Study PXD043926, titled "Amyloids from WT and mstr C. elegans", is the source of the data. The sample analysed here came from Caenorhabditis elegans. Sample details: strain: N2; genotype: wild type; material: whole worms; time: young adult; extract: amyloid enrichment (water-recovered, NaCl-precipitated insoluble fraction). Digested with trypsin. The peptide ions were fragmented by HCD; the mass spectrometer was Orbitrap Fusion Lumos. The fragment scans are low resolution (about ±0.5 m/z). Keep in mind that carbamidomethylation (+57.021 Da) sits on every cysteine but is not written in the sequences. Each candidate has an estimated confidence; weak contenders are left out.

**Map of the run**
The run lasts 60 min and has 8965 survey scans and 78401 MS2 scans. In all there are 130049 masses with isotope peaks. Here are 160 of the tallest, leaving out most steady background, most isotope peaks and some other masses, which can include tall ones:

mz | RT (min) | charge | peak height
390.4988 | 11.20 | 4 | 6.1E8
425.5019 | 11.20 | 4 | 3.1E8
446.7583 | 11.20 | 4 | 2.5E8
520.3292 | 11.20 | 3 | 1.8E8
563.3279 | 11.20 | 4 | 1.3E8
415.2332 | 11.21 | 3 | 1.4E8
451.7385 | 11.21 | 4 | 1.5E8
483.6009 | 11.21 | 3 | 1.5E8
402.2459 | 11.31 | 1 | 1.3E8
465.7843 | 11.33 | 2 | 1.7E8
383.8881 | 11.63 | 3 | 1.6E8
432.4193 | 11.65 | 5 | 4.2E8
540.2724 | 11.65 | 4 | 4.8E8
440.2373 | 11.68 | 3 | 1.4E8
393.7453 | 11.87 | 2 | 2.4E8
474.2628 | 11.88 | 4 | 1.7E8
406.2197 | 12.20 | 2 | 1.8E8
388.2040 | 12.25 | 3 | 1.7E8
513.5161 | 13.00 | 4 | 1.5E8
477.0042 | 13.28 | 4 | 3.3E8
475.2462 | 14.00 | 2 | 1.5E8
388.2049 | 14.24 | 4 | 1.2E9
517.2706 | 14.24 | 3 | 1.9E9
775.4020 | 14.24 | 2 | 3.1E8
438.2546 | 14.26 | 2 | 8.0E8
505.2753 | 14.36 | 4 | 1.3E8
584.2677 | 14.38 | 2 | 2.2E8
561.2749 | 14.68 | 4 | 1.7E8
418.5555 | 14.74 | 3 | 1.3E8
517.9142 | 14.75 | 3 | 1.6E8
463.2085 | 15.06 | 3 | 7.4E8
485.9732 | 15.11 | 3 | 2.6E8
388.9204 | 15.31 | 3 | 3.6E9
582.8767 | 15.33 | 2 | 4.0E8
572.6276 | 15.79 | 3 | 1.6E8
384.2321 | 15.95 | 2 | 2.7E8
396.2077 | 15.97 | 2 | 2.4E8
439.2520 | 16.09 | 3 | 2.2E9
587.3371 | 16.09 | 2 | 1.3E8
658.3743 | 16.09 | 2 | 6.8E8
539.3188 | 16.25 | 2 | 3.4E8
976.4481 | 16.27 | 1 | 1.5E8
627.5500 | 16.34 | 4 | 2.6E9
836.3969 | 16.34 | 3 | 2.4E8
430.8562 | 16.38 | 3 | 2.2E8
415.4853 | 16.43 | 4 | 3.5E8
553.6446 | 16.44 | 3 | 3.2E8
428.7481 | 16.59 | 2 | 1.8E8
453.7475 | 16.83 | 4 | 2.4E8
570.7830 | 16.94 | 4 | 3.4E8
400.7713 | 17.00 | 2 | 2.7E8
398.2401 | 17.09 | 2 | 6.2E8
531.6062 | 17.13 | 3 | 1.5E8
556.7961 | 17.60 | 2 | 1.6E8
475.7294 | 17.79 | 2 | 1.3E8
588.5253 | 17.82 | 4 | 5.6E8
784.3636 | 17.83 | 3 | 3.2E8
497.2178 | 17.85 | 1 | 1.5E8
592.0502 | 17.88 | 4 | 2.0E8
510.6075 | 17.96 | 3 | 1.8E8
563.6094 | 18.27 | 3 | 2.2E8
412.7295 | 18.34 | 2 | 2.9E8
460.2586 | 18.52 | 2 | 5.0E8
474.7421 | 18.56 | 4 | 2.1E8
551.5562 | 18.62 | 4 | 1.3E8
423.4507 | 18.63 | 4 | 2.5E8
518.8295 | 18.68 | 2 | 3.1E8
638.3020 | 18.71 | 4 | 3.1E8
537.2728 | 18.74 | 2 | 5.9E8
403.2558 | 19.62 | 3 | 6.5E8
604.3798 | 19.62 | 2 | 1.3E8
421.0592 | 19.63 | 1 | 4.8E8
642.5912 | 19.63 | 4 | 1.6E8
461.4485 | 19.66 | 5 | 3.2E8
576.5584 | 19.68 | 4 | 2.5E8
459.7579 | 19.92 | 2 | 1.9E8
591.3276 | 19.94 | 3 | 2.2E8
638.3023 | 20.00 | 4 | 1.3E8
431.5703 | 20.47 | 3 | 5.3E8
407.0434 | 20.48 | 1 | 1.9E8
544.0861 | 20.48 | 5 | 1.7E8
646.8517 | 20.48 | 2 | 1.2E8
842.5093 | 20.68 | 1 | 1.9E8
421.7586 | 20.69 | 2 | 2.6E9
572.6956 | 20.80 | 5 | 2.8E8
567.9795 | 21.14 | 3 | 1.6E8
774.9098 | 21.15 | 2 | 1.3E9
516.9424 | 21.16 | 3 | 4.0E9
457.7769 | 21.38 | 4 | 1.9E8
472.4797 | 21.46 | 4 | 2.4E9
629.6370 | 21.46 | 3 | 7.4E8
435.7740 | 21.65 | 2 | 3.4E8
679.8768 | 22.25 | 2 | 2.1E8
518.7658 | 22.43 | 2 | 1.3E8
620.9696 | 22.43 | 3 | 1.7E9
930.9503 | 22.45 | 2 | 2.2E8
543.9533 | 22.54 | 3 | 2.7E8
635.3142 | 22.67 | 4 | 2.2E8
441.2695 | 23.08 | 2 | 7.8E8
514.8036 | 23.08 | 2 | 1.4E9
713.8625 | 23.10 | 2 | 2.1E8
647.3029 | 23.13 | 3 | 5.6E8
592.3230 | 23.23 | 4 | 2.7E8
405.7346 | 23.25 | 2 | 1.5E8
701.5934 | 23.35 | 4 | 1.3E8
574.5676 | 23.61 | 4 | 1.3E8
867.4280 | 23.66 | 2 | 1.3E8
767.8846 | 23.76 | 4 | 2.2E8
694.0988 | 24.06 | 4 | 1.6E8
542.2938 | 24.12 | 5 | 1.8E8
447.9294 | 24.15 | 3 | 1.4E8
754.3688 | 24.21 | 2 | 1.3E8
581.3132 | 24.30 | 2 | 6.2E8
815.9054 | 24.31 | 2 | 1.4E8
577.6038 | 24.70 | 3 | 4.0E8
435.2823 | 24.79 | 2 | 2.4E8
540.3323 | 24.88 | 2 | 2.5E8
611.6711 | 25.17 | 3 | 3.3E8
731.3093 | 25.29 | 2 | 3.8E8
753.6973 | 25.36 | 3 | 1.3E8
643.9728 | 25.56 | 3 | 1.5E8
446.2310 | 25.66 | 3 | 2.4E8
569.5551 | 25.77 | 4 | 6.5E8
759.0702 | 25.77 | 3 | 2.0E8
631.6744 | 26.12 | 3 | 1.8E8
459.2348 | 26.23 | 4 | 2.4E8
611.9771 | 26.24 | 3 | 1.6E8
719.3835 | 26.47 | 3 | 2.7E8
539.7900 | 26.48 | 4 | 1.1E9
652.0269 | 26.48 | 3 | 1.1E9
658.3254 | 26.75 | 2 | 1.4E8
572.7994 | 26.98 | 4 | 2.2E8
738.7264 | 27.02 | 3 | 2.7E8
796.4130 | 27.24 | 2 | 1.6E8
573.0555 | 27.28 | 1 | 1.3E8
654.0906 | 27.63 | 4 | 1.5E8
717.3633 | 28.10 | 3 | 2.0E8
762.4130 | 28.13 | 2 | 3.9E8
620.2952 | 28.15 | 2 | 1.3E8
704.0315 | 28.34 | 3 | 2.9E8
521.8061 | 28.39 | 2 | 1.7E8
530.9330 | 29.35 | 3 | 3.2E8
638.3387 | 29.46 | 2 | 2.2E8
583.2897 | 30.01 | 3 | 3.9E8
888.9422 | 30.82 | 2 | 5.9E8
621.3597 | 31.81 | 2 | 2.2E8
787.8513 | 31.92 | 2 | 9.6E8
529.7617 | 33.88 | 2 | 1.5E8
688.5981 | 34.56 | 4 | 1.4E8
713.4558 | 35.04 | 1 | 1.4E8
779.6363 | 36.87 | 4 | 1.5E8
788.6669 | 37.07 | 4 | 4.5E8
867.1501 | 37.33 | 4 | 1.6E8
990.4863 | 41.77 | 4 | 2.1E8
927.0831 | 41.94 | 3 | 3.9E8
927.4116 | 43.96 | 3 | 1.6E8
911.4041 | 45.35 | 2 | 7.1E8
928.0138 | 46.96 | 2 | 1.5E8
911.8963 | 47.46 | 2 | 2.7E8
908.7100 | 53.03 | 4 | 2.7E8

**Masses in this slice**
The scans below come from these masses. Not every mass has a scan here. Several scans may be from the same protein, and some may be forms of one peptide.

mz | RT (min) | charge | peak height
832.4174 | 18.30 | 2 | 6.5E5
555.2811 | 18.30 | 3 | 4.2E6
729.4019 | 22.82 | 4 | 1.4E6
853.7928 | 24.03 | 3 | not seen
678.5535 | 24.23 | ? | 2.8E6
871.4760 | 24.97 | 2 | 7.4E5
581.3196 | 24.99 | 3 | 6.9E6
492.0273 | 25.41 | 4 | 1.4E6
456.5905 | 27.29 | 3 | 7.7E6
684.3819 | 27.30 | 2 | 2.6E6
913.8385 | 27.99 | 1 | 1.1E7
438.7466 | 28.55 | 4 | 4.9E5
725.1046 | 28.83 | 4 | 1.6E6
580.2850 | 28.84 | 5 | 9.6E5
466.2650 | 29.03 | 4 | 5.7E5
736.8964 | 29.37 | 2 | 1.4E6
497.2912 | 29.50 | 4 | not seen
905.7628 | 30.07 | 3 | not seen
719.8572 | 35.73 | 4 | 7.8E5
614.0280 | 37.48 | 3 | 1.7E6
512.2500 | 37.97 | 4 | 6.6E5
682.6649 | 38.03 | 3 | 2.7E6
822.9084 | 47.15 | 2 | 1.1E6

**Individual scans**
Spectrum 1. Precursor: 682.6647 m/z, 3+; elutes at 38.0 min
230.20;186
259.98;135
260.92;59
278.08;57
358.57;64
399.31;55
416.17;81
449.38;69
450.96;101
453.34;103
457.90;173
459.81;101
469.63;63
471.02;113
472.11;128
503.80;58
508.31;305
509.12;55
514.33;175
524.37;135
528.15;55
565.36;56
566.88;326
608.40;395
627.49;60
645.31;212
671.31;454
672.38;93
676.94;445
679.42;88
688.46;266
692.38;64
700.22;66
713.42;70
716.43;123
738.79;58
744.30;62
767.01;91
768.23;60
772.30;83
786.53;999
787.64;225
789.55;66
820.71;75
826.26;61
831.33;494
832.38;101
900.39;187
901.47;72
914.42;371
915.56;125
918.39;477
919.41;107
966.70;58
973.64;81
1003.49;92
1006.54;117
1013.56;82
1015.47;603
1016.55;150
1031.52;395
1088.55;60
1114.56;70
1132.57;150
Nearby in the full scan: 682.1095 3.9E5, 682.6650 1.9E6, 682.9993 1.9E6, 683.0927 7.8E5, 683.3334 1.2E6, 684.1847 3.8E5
Suggested sequence: RLEDMADSITKDFAFMR
Reliability: 99%
From: GOLD domain-containing protein (tmed-10, Q20546)
Peak labels:
m/z 399.31: b3
m/z 416.17: b7^2
m/z 450.96: b8-H2O^2
m/z 453.34: y3
m/z 457.90: y7^2
m/z 459.81: b8^2
m/z 508.31: y8^2
m/z 514.33: b4
m/z 524.37: y4
m/z 566.88: b10^2
m/z 608.40: y10^2
m/z 645.31: b5
m/z 671.31: y5
m/z 672.38: y5 M+1
m/z 676.94: parent-H2O^3
m/z 679.42: b12-H2O^2
m/z 688.46: b12^2
m/z 692.38: y12-H2O^2
m/z 716.43: b6
m/z 767.01: y13^2
m/z 786.53: y6
m/z 787.64: y6 M+1
m/z 831.33: b7
m/z 832.38: b7 M+1
m/z 900.39: b8-H2O
m/z 901.47: b8-H2O M+1
m/z 914.42: y7
m/z 915.56: y7 M+1
m/z 918.39: b8
m/z 919.41: b8 M+1
m/z 1015.47: y8
m/z 1016.55: y8 M+1
m/z 1031.52: b9
m/z 1114.56: b10-H2O
m/z 1132.57: b10

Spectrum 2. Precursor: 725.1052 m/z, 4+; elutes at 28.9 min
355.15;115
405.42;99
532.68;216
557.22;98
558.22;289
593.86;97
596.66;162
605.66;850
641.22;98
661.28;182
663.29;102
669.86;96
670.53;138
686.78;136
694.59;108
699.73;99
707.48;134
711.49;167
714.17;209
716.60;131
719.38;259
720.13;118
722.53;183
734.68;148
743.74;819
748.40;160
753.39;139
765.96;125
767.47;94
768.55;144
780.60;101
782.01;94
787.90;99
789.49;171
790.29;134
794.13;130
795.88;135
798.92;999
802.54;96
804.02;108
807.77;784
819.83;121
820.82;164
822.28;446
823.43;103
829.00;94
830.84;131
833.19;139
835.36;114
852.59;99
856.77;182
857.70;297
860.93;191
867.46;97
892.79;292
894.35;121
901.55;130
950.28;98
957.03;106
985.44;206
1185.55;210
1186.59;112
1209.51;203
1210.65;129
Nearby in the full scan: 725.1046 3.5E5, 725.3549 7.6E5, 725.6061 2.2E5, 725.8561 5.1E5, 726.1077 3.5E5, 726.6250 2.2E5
Suggested sequence: SMEKFAGAYEAVQFEPCQLLKDHAK
Reliability: 99%
From: Trifunctional enzyme subunit alpha, mitochondrial (ech-1.2, Q9GYT0)
Peak labels:
m/z 355.15: y3
m/z 605.66: y10^2
m/z 711.49: y6
m/z 743.74: y12^2
m/z 780.60: b14^2
m/z 807.77: y13^2
m/z 822.28: b8
m/z 823.43: b8 M+1
m/z 892.79: y15^2
m/z 957.03: y16^2
m/z 985.44: b9
m/z 1185.55: b11
m/z 1186.59: b11 M+1
m/z 1209.51: y10
m/z 1210.65: y10 M+1

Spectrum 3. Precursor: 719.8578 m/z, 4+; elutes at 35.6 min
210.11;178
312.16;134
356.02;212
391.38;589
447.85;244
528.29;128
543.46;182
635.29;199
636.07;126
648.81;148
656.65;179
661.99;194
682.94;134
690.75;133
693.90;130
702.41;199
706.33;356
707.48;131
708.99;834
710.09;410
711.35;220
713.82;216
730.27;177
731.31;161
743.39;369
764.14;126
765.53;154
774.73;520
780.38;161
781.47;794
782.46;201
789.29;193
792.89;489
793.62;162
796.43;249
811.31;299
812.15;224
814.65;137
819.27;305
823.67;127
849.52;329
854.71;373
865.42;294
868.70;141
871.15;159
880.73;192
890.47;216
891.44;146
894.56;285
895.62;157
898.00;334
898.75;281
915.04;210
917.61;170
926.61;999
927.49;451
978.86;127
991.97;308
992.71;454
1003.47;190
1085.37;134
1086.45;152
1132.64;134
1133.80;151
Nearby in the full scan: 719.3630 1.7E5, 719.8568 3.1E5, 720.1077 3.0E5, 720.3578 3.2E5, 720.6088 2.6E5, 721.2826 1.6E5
Suggested sequence: SQKPVVAAIMGSCMGGGLELALACHYR
Reliability: 99%
From: Trifunctional enzyme subunit alpha, mitochondrial (ech-1.2, Q9GYT0)
Peak labels:
m/z 356.02: b7^2
m/z 391.38: b8^2
m/z 447.85: b9^2
m/z 635.29: y4
m/z 661.99: y18^3
m/z 706.33: y5
m/z 707.48: y5 M+1
m/z 708.99: y13^2
m/z 774.73: y14^2
m/z 781.47: b8
m/z 782.46: b8 M+1
m/z 819.27: y6
m/z 854.71: y15^2
m/z 890.47: y7
m/z 891.44: y7 M+1
m/z 894.56: b9
m/z 895.62: b9 M+1
m/z 898.00: y16^2
m/z 917.61: y17-H2O^2
m/z 926.61: y17^2
m/z 991.97: y18^2
m/z 1003.47: y8
m/z 1132.64: y9

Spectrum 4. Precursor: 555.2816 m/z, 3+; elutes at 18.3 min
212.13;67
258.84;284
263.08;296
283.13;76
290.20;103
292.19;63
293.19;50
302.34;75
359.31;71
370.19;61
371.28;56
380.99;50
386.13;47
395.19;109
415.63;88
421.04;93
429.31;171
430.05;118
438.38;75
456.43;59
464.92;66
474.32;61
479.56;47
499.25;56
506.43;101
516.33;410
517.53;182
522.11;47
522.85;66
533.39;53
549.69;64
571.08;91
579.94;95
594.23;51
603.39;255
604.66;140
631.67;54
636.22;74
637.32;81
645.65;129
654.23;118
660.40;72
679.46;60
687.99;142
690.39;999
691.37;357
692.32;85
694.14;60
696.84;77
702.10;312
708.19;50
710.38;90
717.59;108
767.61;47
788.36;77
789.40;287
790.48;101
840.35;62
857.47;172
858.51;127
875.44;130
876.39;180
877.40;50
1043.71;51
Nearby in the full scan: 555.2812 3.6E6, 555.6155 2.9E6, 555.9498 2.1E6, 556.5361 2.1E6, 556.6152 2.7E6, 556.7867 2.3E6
Suggested sequence: YKLTPNASVSSPEDR
Reliability: 99%
From: Trifunctional enzyme subunit alpha, mitochondrial (ech-1.2, Q9GYT0)
Peak labels:
m/z 258.84: y4^2
m/z 290.20: y2
m/z 292.19: b2
m/z 359.31: b6^2
m/z 395.19: y7^2 or b7^2
m/z 429.31: b8-H2O^2
m/z 438.38: b8^2
m/z 474.32: y9^2
m/z 499.25: y4-NH3
m/z 506.43: b4
m/z 516.33: y4
m/z 517.53: y4 M+1
m/z 571.08: y11-H2O^2
m/z 579.94: y11^2
m/z 603.39: b5 or y5
m/z 687.99: b13^2
m/z 690.39: y6
m/z 691.37: y6 M+1
m/z 717.59: b6
m/z 788.36: b7
m/z 789.40: y7
m/z 790.48: y7 M+1
m/z 857.47: b8-H2O
m/z 875.44: b8
m/z 876.39: y8
m/z 877.40: y8 M+1

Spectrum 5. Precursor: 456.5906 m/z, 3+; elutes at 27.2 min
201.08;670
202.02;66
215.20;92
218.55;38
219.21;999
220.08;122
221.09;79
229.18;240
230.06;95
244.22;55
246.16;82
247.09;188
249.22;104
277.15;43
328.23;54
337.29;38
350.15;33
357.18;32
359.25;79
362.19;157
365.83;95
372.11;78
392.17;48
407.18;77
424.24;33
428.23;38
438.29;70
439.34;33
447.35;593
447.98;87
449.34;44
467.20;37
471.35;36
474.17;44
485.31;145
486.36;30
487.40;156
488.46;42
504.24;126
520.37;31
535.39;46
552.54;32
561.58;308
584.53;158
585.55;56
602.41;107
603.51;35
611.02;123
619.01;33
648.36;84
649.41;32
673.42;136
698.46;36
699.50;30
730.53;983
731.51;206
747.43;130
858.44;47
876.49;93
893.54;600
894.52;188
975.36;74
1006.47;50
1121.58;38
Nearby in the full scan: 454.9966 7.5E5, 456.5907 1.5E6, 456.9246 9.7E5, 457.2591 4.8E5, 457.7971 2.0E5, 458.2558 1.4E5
Suggested sequence: FVDLYGADKLVK
Reliability: 99%
From: Trifunctional enzyme subunit alpha, mitochondrial (ech-1.2, Q9GYT0)
Peak labels:
m/z 219.21: a2
m/z 229.18: b2-H2O or y2-NH3
m/z 246.16: y2
m/z 247.09: b2
m/z 328.23: y6-H2O^2
m/z 337.29: y6^2
m/z 359.25: y3
m/z 362.19: b3
m/z 365.83: y7^2
m/z 438.29: y8-H2O^2
m/z 447.35: y8^2
m/z 487.40: y4
m/z 488.46: y4 M+1
m/z 504.24: y9^2
m/z 561.58: y10^2
m/z 602.41: y5
m/z 603.51: y5 M+1
m/z 611.02: y11^2
m/z 673.42: y6
m/z 730.53: y7
m/z 731.51: y7 M+1
m/z 876.49: y8-NH3
m/z 893.54: y8
m/z 894.52: y8 M+1
m/z 1006.47: y9
m/z 1121.58: y10

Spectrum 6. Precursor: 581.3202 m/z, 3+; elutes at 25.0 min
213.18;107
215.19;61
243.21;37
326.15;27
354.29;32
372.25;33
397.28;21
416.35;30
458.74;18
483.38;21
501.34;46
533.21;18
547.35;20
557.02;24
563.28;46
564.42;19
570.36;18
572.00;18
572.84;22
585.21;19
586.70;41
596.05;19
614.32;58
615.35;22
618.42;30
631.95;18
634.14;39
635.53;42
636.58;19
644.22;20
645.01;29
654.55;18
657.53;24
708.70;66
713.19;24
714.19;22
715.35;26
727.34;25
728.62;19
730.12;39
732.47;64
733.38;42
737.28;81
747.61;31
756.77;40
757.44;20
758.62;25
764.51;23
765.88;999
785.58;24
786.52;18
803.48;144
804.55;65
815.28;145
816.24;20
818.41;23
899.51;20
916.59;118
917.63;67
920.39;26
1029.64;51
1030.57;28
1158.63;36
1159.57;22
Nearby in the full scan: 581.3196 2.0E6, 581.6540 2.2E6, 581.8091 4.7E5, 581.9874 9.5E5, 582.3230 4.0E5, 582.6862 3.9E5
Suggested sequence: LVGGGAEEIIANSDRIK
Reliability: 99%
From: Disorganized muscle protein 1 (dim-1, Q18066)
Peak labels:
m/z 213.18: b2
m/z 243.21: y2-NH3
m/z 416.35: y3
m/z 618.42: y5
m/z 732.47: y6
m/z 737.28: y14^2
m/z 765.88: y15^2
m/z 803.48: y7
m/z 804.55: y7 M+1
m/z 815.28: y16^2
m/z 916.59: y8
m/z 917.63: y8 M+1
m/z 1029.64: y9
m/z 1030.57: y9 M+1
m/z 1158.63: y10
m/z 1159.57: y10 M+1

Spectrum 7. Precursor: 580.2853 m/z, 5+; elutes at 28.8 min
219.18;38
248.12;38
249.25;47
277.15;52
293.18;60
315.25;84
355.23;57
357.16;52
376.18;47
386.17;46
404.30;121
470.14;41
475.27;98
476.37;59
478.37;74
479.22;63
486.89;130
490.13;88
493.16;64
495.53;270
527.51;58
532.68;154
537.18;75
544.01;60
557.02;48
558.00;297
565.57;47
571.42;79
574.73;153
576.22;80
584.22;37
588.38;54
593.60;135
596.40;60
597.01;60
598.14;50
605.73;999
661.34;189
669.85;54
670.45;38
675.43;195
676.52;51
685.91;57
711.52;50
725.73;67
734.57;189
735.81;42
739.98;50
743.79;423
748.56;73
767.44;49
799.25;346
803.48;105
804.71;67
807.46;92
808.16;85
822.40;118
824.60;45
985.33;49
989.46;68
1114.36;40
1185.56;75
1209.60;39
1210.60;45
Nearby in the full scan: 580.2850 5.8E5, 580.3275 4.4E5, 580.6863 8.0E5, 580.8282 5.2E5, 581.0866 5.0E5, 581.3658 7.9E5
The same neutral mass as scan 2, at another charge and at about the same time. Recurring here: that scan's b8, b9, b11, y3, y6, y10, y10^2 and y12^2.
Suggested sequence: SMEKFAGAYEAVQFEPCQLLKDHAK
Reliability: 99%
From: Trifunctional enzyme subunit alpha, mitochondrial (ech-1.2, Q9GYT0)
Peak labels:
m/z 219.18: b2
m/z 355.23: y3
m/z 376.18: b7^2
m/z 470.14: y4
m/z 490.13: y12-H2O^3
m/z 558.00: b10^2
m/z 593.60: b11^2
m/z 605.73: y10^2
m/z 669.85: y11^2
m/z 711.52: y6
m/z 734.57: y12-H2O^2
m/z 743.79: y12^2
m/z 807.46: y13^2 or y7-NH3
m/z 822.40: b8
m/z 824.60: y7
m/z 985.33: b9
m/z 1114.36: b10
m/z 1185.56: b11
m/z 1209.60: y10

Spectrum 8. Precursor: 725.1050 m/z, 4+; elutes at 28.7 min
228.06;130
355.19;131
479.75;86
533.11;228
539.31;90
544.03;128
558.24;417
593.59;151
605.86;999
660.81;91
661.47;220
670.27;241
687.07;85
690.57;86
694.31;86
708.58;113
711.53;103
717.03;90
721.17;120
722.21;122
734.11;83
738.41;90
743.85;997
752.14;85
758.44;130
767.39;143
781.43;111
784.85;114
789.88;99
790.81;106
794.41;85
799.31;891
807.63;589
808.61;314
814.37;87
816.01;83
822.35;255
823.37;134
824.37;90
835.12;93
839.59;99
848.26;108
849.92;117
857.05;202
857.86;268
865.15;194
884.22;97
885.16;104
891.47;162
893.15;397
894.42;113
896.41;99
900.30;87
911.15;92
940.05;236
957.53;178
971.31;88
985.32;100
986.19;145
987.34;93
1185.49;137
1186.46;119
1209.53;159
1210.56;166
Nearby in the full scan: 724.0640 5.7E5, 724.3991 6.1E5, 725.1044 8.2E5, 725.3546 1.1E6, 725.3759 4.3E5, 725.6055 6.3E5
The same neutral mass as scan 7, in a different charge state and at about the same time. The peaks in common include that scan's b8, b9, b10^2, b11, y3, y6, y10 and y12^2.
Suggested sequence: SMEKFAGAYEAVQFEPCQLLKDHAK
Reliability: 99%
From: Trifunctional enzyme subunit alpha, mitochondrial (ech-1.2, Q9GYT0)
Peak labels:
m/z 355.19: y3
m/z 558.24: b10^2
m/z 694.31: b6
m/z 711.53: y6
m/z 743.85: y12^2
m/z 807.63: y13^2
m/z 822.35: b8
m/z 823.37: b8 M+1
m/z 857.05: y14^2
m/z 985.32: b9
m/z 1185.49: b11
m/z 1186.46: b11 M+1
m/z 1209.53: y10

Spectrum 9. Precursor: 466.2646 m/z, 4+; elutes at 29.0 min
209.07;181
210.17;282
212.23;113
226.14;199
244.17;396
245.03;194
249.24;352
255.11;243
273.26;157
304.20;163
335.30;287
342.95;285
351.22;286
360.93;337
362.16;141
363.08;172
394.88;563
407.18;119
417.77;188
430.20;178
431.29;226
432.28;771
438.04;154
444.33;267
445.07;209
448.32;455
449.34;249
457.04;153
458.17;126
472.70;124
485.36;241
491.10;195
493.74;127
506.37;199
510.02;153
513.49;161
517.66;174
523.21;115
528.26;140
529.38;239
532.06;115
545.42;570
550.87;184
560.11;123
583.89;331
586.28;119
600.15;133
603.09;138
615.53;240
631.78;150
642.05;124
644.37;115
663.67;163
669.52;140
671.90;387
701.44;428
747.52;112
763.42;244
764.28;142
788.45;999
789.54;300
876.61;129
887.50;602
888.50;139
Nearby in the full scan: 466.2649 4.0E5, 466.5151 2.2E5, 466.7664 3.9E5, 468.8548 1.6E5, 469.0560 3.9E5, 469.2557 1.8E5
Suggested sequence: LYDKINEVVSGVLKER
Reliability: 99%
From: Dynamin-1-like protein drp-1 (drp-1, Q8WQC9)
Peak labels:
m/z 249.24: a2
m/z 304.20: y2
m/z 394.88: y7^2
m/z 432.28: y3
m/z 444.33: y8^2
m/z 448.32: y12^3
m/z 493.74: y9^2
m/z 545.42: y4
m/z 583.89: y15^3
m/z 615.53: y11^2
m/z 644.37: y5
m/z 671.90: y12^2
m/z 701.44: y6
m/z 788.45: y7
m/z 789.54: y7 M+1
m/z 887.50: y8
m/z 888.50: y8 M+1

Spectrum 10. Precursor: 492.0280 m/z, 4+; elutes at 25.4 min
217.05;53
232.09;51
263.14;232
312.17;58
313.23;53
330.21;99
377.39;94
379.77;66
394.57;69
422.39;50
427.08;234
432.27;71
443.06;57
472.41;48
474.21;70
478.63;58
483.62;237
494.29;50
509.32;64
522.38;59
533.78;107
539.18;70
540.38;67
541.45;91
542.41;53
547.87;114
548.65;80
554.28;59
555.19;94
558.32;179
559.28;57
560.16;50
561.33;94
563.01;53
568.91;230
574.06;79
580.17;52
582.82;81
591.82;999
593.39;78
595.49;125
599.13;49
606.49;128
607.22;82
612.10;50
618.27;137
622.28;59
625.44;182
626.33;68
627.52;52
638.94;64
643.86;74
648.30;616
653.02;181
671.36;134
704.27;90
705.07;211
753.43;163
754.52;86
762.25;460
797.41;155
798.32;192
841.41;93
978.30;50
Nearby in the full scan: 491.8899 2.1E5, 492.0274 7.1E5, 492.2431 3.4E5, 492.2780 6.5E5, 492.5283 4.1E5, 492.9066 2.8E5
Suggested sequence: LGGGSADLLSELVKAGHKGR
Reliability: 99%
From: Trifunctional enzyme subunit alpha, mitochondrial (ech-1.2, Q9GYT0)
Peak labels:
m/z 232.09: y2
m/z 377.39: y7^2
m/z 483.62: y9^2
m/z 547.87: y10^2
m/z 554.28: y5
m/z 558.32: b7
m/z 559.28: b7 M+1
m/z 561.33: y16^3
m/z 591.82: y11^2
m/z 607.22: b13^2 or y6-H2O
m/z 618.27: y19^3
m/z 625.44: y6
m/z 626.33: y6 M+1
m/z 648.30: y12^2
m/z 671.36: b8
m/z 704.27: y13^2
m/z 753.43: y7
m/z 754.52: y7 M+1
m/z 762.25: y14^2
m/z 797.41: y15^2
m/z 841.41: y16^2

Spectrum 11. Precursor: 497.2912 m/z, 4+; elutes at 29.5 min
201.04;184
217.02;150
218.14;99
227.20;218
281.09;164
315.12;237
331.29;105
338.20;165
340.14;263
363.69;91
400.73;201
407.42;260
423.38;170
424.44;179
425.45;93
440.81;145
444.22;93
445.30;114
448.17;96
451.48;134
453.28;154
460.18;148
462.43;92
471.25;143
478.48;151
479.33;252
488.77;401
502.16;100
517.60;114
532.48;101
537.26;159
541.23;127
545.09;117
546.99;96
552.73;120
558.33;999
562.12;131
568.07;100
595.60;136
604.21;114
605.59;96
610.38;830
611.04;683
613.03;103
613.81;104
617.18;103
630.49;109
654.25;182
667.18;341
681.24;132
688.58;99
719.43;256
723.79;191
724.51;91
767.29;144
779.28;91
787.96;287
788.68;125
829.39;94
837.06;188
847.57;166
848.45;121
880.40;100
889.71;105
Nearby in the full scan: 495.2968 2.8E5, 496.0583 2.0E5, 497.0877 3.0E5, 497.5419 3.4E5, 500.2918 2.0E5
Suggested sequence: NAEPELLPFKKGAFILAK
Reliability: 99%
From: Putative 1-acyl-sn-glycerol-3-phosphate acyltransferase acl-1 (acl-1, Q93841)
Peak labels:
m/z 315.12: b3
m/z 331.29: y3
m/z 444.22: y4
m/z 488.77: y9^2
m/z 541.23: b5
m/z 558.33: y15^3
m/z 562.12: y10^2
m/z 610.38: y11^2
m/z 654.25: b6
m/z 667.18: y12^2
m/z 719.43: y7
m/z 723.79: y13^2
m/z 767.29: b7
m/z 787.96: y14^2
m/z 847.57: y8

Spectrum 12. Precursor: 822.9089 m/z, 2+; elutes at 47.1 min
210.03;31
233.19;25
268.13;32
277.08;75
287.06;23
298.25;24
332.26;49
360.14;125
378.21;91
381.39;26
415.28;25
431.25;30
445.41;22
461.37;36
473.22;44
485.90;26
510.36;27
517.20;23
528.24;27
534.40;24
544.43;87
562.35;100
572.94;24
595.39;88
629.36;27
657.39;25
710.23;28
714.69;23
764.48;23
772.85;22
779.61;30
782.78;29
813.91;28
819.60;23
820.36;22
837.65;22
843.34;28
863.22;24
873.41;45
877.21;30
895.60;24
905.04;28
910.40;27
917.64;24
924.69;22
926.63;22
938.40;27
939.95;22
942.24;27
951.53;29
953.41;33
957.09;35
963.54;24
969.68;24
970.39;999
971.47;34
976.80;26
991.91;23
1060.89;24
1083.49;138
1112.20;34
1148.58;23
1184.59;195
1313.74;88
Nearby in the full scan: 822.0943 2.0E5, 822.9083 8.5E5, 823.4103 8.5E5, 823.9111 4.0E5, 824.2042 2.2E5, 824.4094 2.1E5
Suggested sequence: AIFETLPYDFCLR
Reliability: 99%
From: Microsomal triglyceride transfer protein homolog (dsc-4, G5ECG7)
Peak labels:
m/z 332.26: b3
m/z 431.25: y3-NH3
m/z 461.37: b4
m/z 485.90: y7^2
m/z 534.40: a5
m/z 544.43: b5-H2O
m/z 562.35: b5
m/z 595.39: y4
m/z 813.91: parent-H2O^2
m/z 873.41: y6
m/z 953.41: y7-NH3
m/z 970.39: y7
m/z 971.47: y7 M+1
m/z 1083.49: y8
m/z 1184.59: y9
m/z 1313.74: y10

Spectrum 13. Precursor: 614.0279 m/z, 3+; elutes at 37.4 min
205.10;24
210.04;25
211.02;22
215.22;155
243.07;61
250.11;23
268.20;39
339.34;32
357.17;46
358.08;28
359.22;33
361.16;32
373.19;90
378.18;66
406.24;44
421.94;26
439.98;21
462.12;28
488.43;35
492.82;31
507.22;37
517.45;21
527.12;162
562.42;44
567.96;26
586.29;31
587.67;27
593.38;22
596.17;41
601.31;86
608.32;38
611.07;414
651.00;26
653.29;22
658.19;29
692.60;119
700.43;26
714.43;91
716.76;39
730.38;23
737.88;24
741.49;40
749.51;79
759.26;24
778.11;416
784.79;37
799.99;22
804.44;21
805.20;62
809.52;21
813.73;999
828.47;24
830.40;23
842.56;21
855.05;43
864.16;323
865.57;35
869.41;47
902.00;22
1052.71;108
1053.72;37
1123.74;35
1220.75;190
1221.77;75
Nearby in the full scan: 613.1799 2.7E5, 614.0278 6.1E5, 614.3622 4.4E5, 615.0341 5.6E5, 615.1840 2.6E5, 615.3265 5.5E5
Suggested sequence: LTAGNYPAPLKILDVVR
Reliability: 99%
From: Trifunctional enzyme subunit alpha, mitochondrial (ech-1.2, Q9GYT0)
Peak labels:
m/z 215.22: b2
m/z 268.20: b3-H2O
m/z 373.19: y3
m/z 527.12: y9^2
m/z 562.42: y10^2
m/z 601.31: y5
m/z 611.07: y11^2
m/z 692.60: y12^2
m/z 714.43: y6
m/z 749.51: y13^2
m/z 778.11: y14^2
m/z 813.73: y15^2
m/z 842.56: y7
m/z 864.16: y16^2
m/z 1052.71: y9
m/z 1053.72: y9 M+1
m/z 1123.74: y10
m/z 1220.75: y11

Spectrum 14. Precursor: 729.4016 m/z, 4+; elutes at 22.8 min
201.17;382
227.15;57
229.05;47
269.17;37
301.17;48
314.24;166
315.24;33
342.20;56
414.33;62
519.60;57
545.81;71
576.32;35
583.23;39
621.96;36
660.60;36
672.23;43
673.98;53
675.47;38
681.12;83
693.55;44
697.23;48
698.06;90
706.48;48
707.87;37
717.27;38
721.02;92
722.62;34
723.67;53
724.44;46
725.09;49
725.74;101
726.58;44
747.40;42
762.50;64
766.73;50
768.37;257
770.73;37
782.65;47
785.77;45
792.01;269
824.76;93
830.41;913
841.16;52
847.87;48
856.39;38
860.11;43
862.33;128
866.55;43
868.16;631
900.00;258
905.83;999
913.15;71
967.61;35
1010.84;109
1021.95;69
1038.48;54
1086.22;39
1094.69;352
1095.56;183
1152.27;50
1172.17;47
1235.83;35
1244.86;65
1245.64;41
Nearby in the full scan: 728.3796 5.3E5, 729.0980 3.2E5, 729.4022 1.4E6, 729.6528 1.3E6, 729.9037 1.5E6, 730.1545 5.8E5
Suggested sequence: TVLLDANPAGVERGQNQIATHLNKQVK
Reliability: 99%
From: Trifunctional enzyme subunit alpha, mitochondrial (ech-1.2, Q9GYT0)
Peak labels:
m/z 201.17: b2
m/z 314.24: b3
m/z 768.37: y21^3
m/z 792.01: y22^3
m/z 830.41: y23^3
m/z 866.55: y7
m/z 868.16: y15^2 or y24^3
m/z 905.83: y25^3
m/z 967.61: y8
m/z 1010.84: y18^2
m/z 1094.69: y20^2
m/z 1244.86: y23^2

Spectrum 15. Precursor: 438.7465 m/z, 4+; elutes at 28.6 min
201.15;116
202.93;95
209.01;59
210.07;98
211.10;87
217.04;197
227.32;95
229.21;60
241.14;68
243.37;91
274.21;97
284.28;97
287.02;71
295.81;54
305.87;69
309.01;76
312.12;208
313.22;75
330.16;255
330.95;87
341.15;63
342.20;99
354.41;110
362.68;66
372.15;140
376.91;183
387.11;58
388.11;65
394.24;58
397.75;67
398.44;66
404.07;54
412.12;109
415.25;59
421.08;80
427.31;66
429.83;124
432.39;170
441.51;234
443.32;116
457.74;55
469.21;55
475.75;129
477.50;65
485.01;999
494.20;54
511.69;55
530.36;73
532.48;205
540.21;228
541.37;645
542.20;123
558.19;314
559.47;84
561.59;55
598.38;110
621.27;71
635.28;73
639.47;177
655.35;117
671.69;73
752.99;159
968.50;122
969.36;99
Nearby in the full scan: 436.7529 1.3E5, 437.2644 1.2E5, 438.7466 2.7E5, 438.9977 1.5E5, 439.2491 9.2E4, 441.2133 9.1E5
Compared with scan 10, the neutral mass is about 213.13 Da lighter. Shared peaks include scan 10's b7. Shifted by that mass, divided by the ion's charge: that scan's y5 to 341.15 (y3 here), y6 to 412.12 (y4 here), y9^2 to 376.91 (y7^2 here), y10^2 to 441.51 (y8^2 here), y11^2 to 485.01 (y9^2 here).
Suggested sequence: LGGGSADLLSELVKAGHK
Reliability: 99%
From: Trifunctional enzyme subunit alpha, mitochondrial (ech-1.2, Q9GYT0)
Peak labels:
m/z 210.07: b3-H2O
m/z 284.28: y2
m/z 341.15: y3
m/z 372.15: b5
m/z 376.91: y7^2
m/z 394.24: y4-H2O
m/z 412.12: y4
m/z 427.31: b10-H2O^2
m/z 441.51: y8^2
m/z 443.32: b6
m/z 485.01: y9^2
m/z 540.21: y5 or b7-H2O
m/z 541.37: y10^2
m/z 558.19: b7
m/z 621.27: y6-H2O
m/z 639.47: y6
m/z 655.35: y12^2
m/z 968.50: y9

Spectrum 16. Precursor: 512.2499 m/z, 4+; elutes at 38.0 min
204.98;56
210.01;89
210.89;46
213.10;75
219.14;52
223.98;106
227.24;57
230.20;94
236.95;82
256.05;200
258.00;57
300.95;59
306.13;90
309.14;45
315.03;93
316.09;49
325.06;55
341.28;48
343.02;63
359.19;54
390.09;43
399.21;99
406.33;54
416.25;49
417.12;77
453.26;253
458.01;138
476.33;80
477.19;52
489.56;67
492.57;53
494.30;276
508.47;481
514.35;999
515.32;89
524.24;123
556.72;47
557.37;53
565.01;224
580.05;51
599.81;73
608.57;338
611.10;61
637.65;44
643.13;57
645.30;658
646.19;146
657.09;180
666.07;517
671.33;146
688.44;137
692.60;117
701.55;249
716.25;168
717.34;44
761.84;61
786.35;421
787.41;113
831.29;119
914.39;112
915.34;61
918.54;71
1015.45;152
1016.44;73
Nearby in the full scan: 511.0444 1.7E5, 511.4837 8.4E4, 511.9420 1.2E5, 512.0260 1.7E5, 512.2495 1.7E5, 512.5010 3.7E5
The same neutral mass as scan 1, in a different charge state and at about the same time. Recurring here: that scan's b12^2, y3, y4, y5, y6, y7, y8 and y10^2.
Suggested sequence: RLEDMADSITKDFAFMR
Reliability: 99%
From: GOLD domain-containing protein (tmed-10, Q20546)
Peak labels:
m/z 227.24: y3^2
m/z 306.13: y2
m/z 399.21: b3
m/z 416.25: b7^2
m/z 453.26: y3
m/z 514.35: b4
m/z 515.32: b4 M+1
m/z 524.24: y4
m/z 565.01: y9^2
m/z 608.57: y10^2
m/z 645.30: b5
m/z 646.19: b5 M+1
m/z 666.07: y11^2
m/z 671.33: y5
m/z 688.44: b12^2
m/z 701.55: y12^2
m/z 716.25: b6
m/z 717.34: b6 M+1
m/z 761.84: b13^2
m/z 786.35: y6
m/z 787.41: y6 M+1
m/z 831.29: b7
m/z 914.39: y7
m/z 915.34: y7 M+1
m/z 1015.45: y8
m/z 1016.44: y8 M+1

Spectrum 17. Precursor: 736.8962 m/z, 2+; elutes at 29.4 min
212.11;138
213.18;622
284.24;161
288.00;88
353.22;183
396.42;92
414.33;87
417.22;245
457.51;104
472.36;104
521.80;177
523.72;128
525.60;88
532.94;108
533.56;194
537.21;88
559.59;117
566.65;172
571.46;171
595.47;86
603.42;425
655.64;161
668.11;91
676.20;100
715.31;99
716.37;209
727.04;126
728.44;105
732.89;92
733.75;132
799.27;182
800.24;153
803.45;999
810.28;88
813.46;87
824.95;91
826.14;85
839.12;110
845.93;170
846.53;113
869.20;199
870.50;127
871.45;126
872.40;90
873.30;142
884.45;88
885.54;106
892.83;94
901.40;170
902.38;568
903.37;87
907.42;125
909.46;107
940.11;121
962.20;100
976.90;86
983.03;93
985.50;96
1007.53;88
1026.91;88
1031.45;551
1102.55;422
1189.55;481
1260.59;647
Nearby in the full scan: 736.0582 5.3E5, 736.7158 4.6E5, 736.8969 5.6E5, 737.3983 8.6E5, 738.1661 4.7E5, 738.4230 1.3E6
Suggested sequence: VLASAEVSLWNQR
Reliability: 99%
From: Microsomal triglyceride transfer protein homolog (dsc-4, G5ECG7)
Peak labels:
m/z 213.18: b2
m/z 284.24: b3
m/z 353.22: b4-H2O
m/z 414.33: a5
m/z 417.22: y3
m/z 595.47: y10^2
m/z 603.42: y4
m/z 716.37: y5
m/z 803.45: y6
m/z 870.50: b9
m/z 884.45: y7-H2O
m/z 902.38: y7
m/z 903.37: y7 M+1
m/z 1031.45: y8
m/z 1102.55: y9
m/z 1189.55: y10
m/z 1260.59: y11

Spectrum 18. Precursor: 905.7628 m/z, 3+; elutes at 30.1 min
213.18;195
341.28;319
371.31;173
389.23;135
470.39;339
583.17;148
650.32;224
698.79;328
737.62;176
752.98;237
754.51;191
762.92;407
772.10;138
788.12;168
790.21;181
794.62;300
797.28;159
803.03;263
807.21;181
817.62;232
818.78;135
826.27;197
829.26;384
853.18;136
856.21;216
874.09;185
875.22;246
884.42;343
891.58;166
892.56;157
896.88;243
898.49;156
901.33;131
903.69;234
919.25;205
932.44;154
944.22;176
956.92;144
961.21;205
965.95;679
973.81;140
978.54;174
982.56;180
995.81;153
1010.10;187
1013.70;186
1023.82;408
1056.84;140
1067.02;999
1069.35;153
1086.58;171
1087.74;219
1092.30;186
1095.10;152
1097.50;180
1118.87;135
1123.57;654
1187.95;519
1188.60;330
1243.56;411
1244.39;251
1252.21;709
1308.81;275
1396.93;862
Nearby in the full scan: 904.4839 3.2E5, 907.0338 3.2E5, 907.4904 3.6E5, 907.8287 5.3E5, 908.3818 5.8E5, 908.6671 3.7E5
Suggested sequence: VLQELSDYGWKPAGSYNCEELTR
Reliability: 99%
From: Putative endoplasmic reticulum metallopeptidase 1-B (C44B7.11, Q18600)
Peak labels:
m/z 213.18: b2
m/z 341.28: b3
m/z 371.31: y3-H2O
m/z 389.23: y3
m/z 470.39: b4
m/z 650.32: y11^2
m/z 698.79: y12^2
m/z 762.92: y13^2
m/z 856.21: y14^2
m/z 884.42: y15^2
m/z 965.95: y16^2
m/z 1023.82: y17^2
m/z 1067.02: y18^2
m/z 1123.57: y19^2
m/z 1187.95: y20^2
m/z 1252.21: y21^2
m/z 1308.81: y22^2
m/z 1396.93: y12

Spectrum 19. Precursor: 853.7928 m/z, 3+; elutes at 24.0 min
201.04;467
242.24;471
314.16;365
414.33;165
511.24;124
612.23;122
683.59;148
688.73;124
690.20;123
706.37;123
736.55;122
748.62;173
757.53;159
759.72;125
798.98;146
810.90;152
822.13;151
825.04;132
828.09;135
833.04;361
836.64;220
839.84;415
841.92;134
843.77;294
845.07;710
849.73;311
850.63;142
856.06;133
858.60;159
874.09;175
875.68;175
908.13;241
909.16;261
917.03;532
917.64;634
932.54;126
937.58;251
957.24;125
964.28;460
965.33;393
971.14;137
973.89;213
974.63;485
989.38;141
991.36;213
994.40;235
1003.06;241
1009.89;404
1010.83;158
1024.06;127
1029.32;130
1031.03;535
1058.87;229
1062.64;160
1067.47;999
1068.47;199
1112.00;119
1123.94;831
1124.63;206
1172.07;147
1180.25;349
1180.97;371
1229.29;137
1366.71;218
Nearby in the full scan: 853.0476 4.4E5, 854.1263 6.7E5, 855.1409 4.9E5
Relative to scan 14, the neutral mass is about 355.22 Da lighter. Recurring here: scan 14's b2 and b3. Moved by the same mass, divided by the ion's charge: scan 14's y7 to 511.24 (y4 here), y8 to 612.23 (y5 here), y18^2 to 833.04 (y15^2 here), y20^2 to 917.03 (y17^2 here), y23^2 to 1067.47 (y20^2 here).
Suggested sequence: TVLLDANPAGVERGQNQIATHLNK
Reliability: 99%
From: Trifunctional enzyme subunit alpha, mitochondrial (ech-1.2, Q9GYT0)
Peak labels:
m/z 201.04: b2
m/z 314.16: b3
m/z 511.24: y4
m/z 612.23: y5
m/z 690.20: y12^2
m/z 833.04: y15^2
m/z 908.13: y17-H2O^2
m/z 917.03: y17^2
m/z 973.89: y18^2
m/z 974.63: b19^2
m/z 1009.89: y19^2
m/z 1067.47: y20^2
m/z 1123.94: y21^2
m/z 1180.25: y22^2

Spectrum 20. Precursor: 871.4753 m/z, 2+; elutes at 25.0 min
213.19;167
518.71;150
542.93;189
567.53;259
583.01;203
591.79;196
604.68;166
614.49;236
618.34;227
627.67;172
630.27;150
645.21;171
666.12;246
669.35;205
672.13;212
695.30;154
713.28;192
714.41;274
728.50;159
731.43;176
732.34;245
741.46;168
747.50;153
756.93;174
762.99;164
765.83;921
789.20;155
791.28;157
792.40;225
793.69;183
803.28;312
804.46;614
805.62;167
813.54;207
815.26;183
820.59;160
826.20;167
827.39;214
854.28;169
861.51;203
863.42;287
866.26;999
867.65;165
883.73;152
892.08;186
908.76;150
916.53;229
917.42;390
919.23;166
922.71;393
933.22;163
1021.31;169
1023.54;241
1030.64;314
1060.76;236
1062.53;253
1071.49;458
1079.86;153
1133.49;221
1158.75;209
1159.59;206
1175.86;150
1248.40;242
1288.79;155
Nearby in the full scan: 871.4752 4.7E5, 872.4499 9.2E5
The same neutral mass as scan 6, in a different charge state and at about the same time. The peaks in common include scan 6's b2, y5, y6, y7, y8, y10 and y15^2.
Suggested sequence: LVGGGAEEIIANSDRIK
Reliability: 99%
From: Disorganized muscle protein 1 (dim-1, Q18066)
Peak labels:
m/z 213.19: b2
m/z 618.34: y5
m/z 695.30: b8-H2O
m/z 713.28: b8
m/z 714.41: y6-H2O
m/z 732.34: y6
m/z 765.83: y15^2
m/z 803.28: y7
m/z 916.53: y8
m/z 1158.75: y10

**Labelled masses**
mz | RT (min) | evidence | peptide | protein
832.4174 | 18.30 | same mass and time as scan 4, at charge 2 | YKLTPNASVSSPEDR | ech-1.2
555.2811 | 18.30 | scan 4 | YKLTPNASVSSPEDR | ech-1.2
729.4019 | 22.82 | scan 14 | TVLLDANPAGVERGQNQIATHLNKQVK | ech-1.2
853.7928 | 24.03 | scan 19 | TVLLDANPAGVERGQNQIATHLNK | ech-1.2
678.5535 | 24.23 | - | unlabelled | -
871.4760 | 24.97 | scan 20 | LVGGGAEEIIANSDRIK | dim-1
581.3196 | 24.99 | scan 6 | LVGGGAEEIIANSDRIK | dim-1
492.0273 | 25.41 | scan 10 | LGGGSADLLSELVKAGHKGR | ech-1.2
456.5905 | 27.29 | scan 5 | FVDLYGADKLVK | ech-1.2
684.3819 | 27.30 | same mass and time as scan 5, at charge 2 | FVDLYGADKLVK | ech-1.2
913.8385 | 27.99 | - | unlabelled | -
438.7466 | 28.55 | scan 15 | LGGGSADLLSELVKAGHK | ech-1.2
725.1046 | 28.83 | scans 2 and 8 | SMEKFAGAYEAVQFEPCQLLKDHAK | ech-1.2
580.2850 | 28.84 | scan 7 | SMEKFAGAYEAVQFEPCQLLKDHAK | ech-1.2
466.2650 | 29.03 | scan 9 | LYDKINEVVSGVLKER | drp-1
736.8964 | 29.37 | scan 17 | VLASAEVSLWNQR | dsc-4
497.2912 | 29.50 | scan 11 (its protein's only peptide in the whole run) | NAEPELLPFKKGAFILAK | acl-1 (rests on one peptide)
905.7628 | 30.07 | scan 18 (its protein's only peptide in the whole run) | VLQELSDYGWKPAGSYNCEELTR | C44B7.11 (rests on one peptide)
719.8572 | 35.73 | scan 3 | SQKPVVAAIMGSCMGGGLELALACHYR | ech-1.2
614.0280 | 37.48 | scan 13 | LTAGNYPAPLKILDVVR | ech-1.2
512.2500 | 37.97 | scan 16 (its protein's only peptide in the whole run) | RLEDMADSITKDFAFMR | tmed-10 (rests on one peptide)
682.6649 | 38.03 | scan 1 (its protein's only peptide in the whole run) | RLEDMADSITKDFAFMR | tmed-10 (rests on one peptide)
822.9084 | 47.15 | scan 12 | AIFETLPYDFCLR | dsc-4

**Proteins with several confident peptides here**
- Scans 2, 3, 4, 5, 7, 8, 10, 13, 14, 15 and 19: 9 peptides of Trifunctional enzyme subunit alpha, mitochondrial (ech-1.2, Q9GYT0). These scans cover residues 151-177, 312-328, 404-430, 628-647, 677-691 and 738-774 of its 781 residues.
- Scans 12 and 17: 2 peptides of Microsomal triglyceride transfer protein homolog (dsc-4, G5ECG7). These scans cover residues 767-779 and 824-836 of its 892 residues.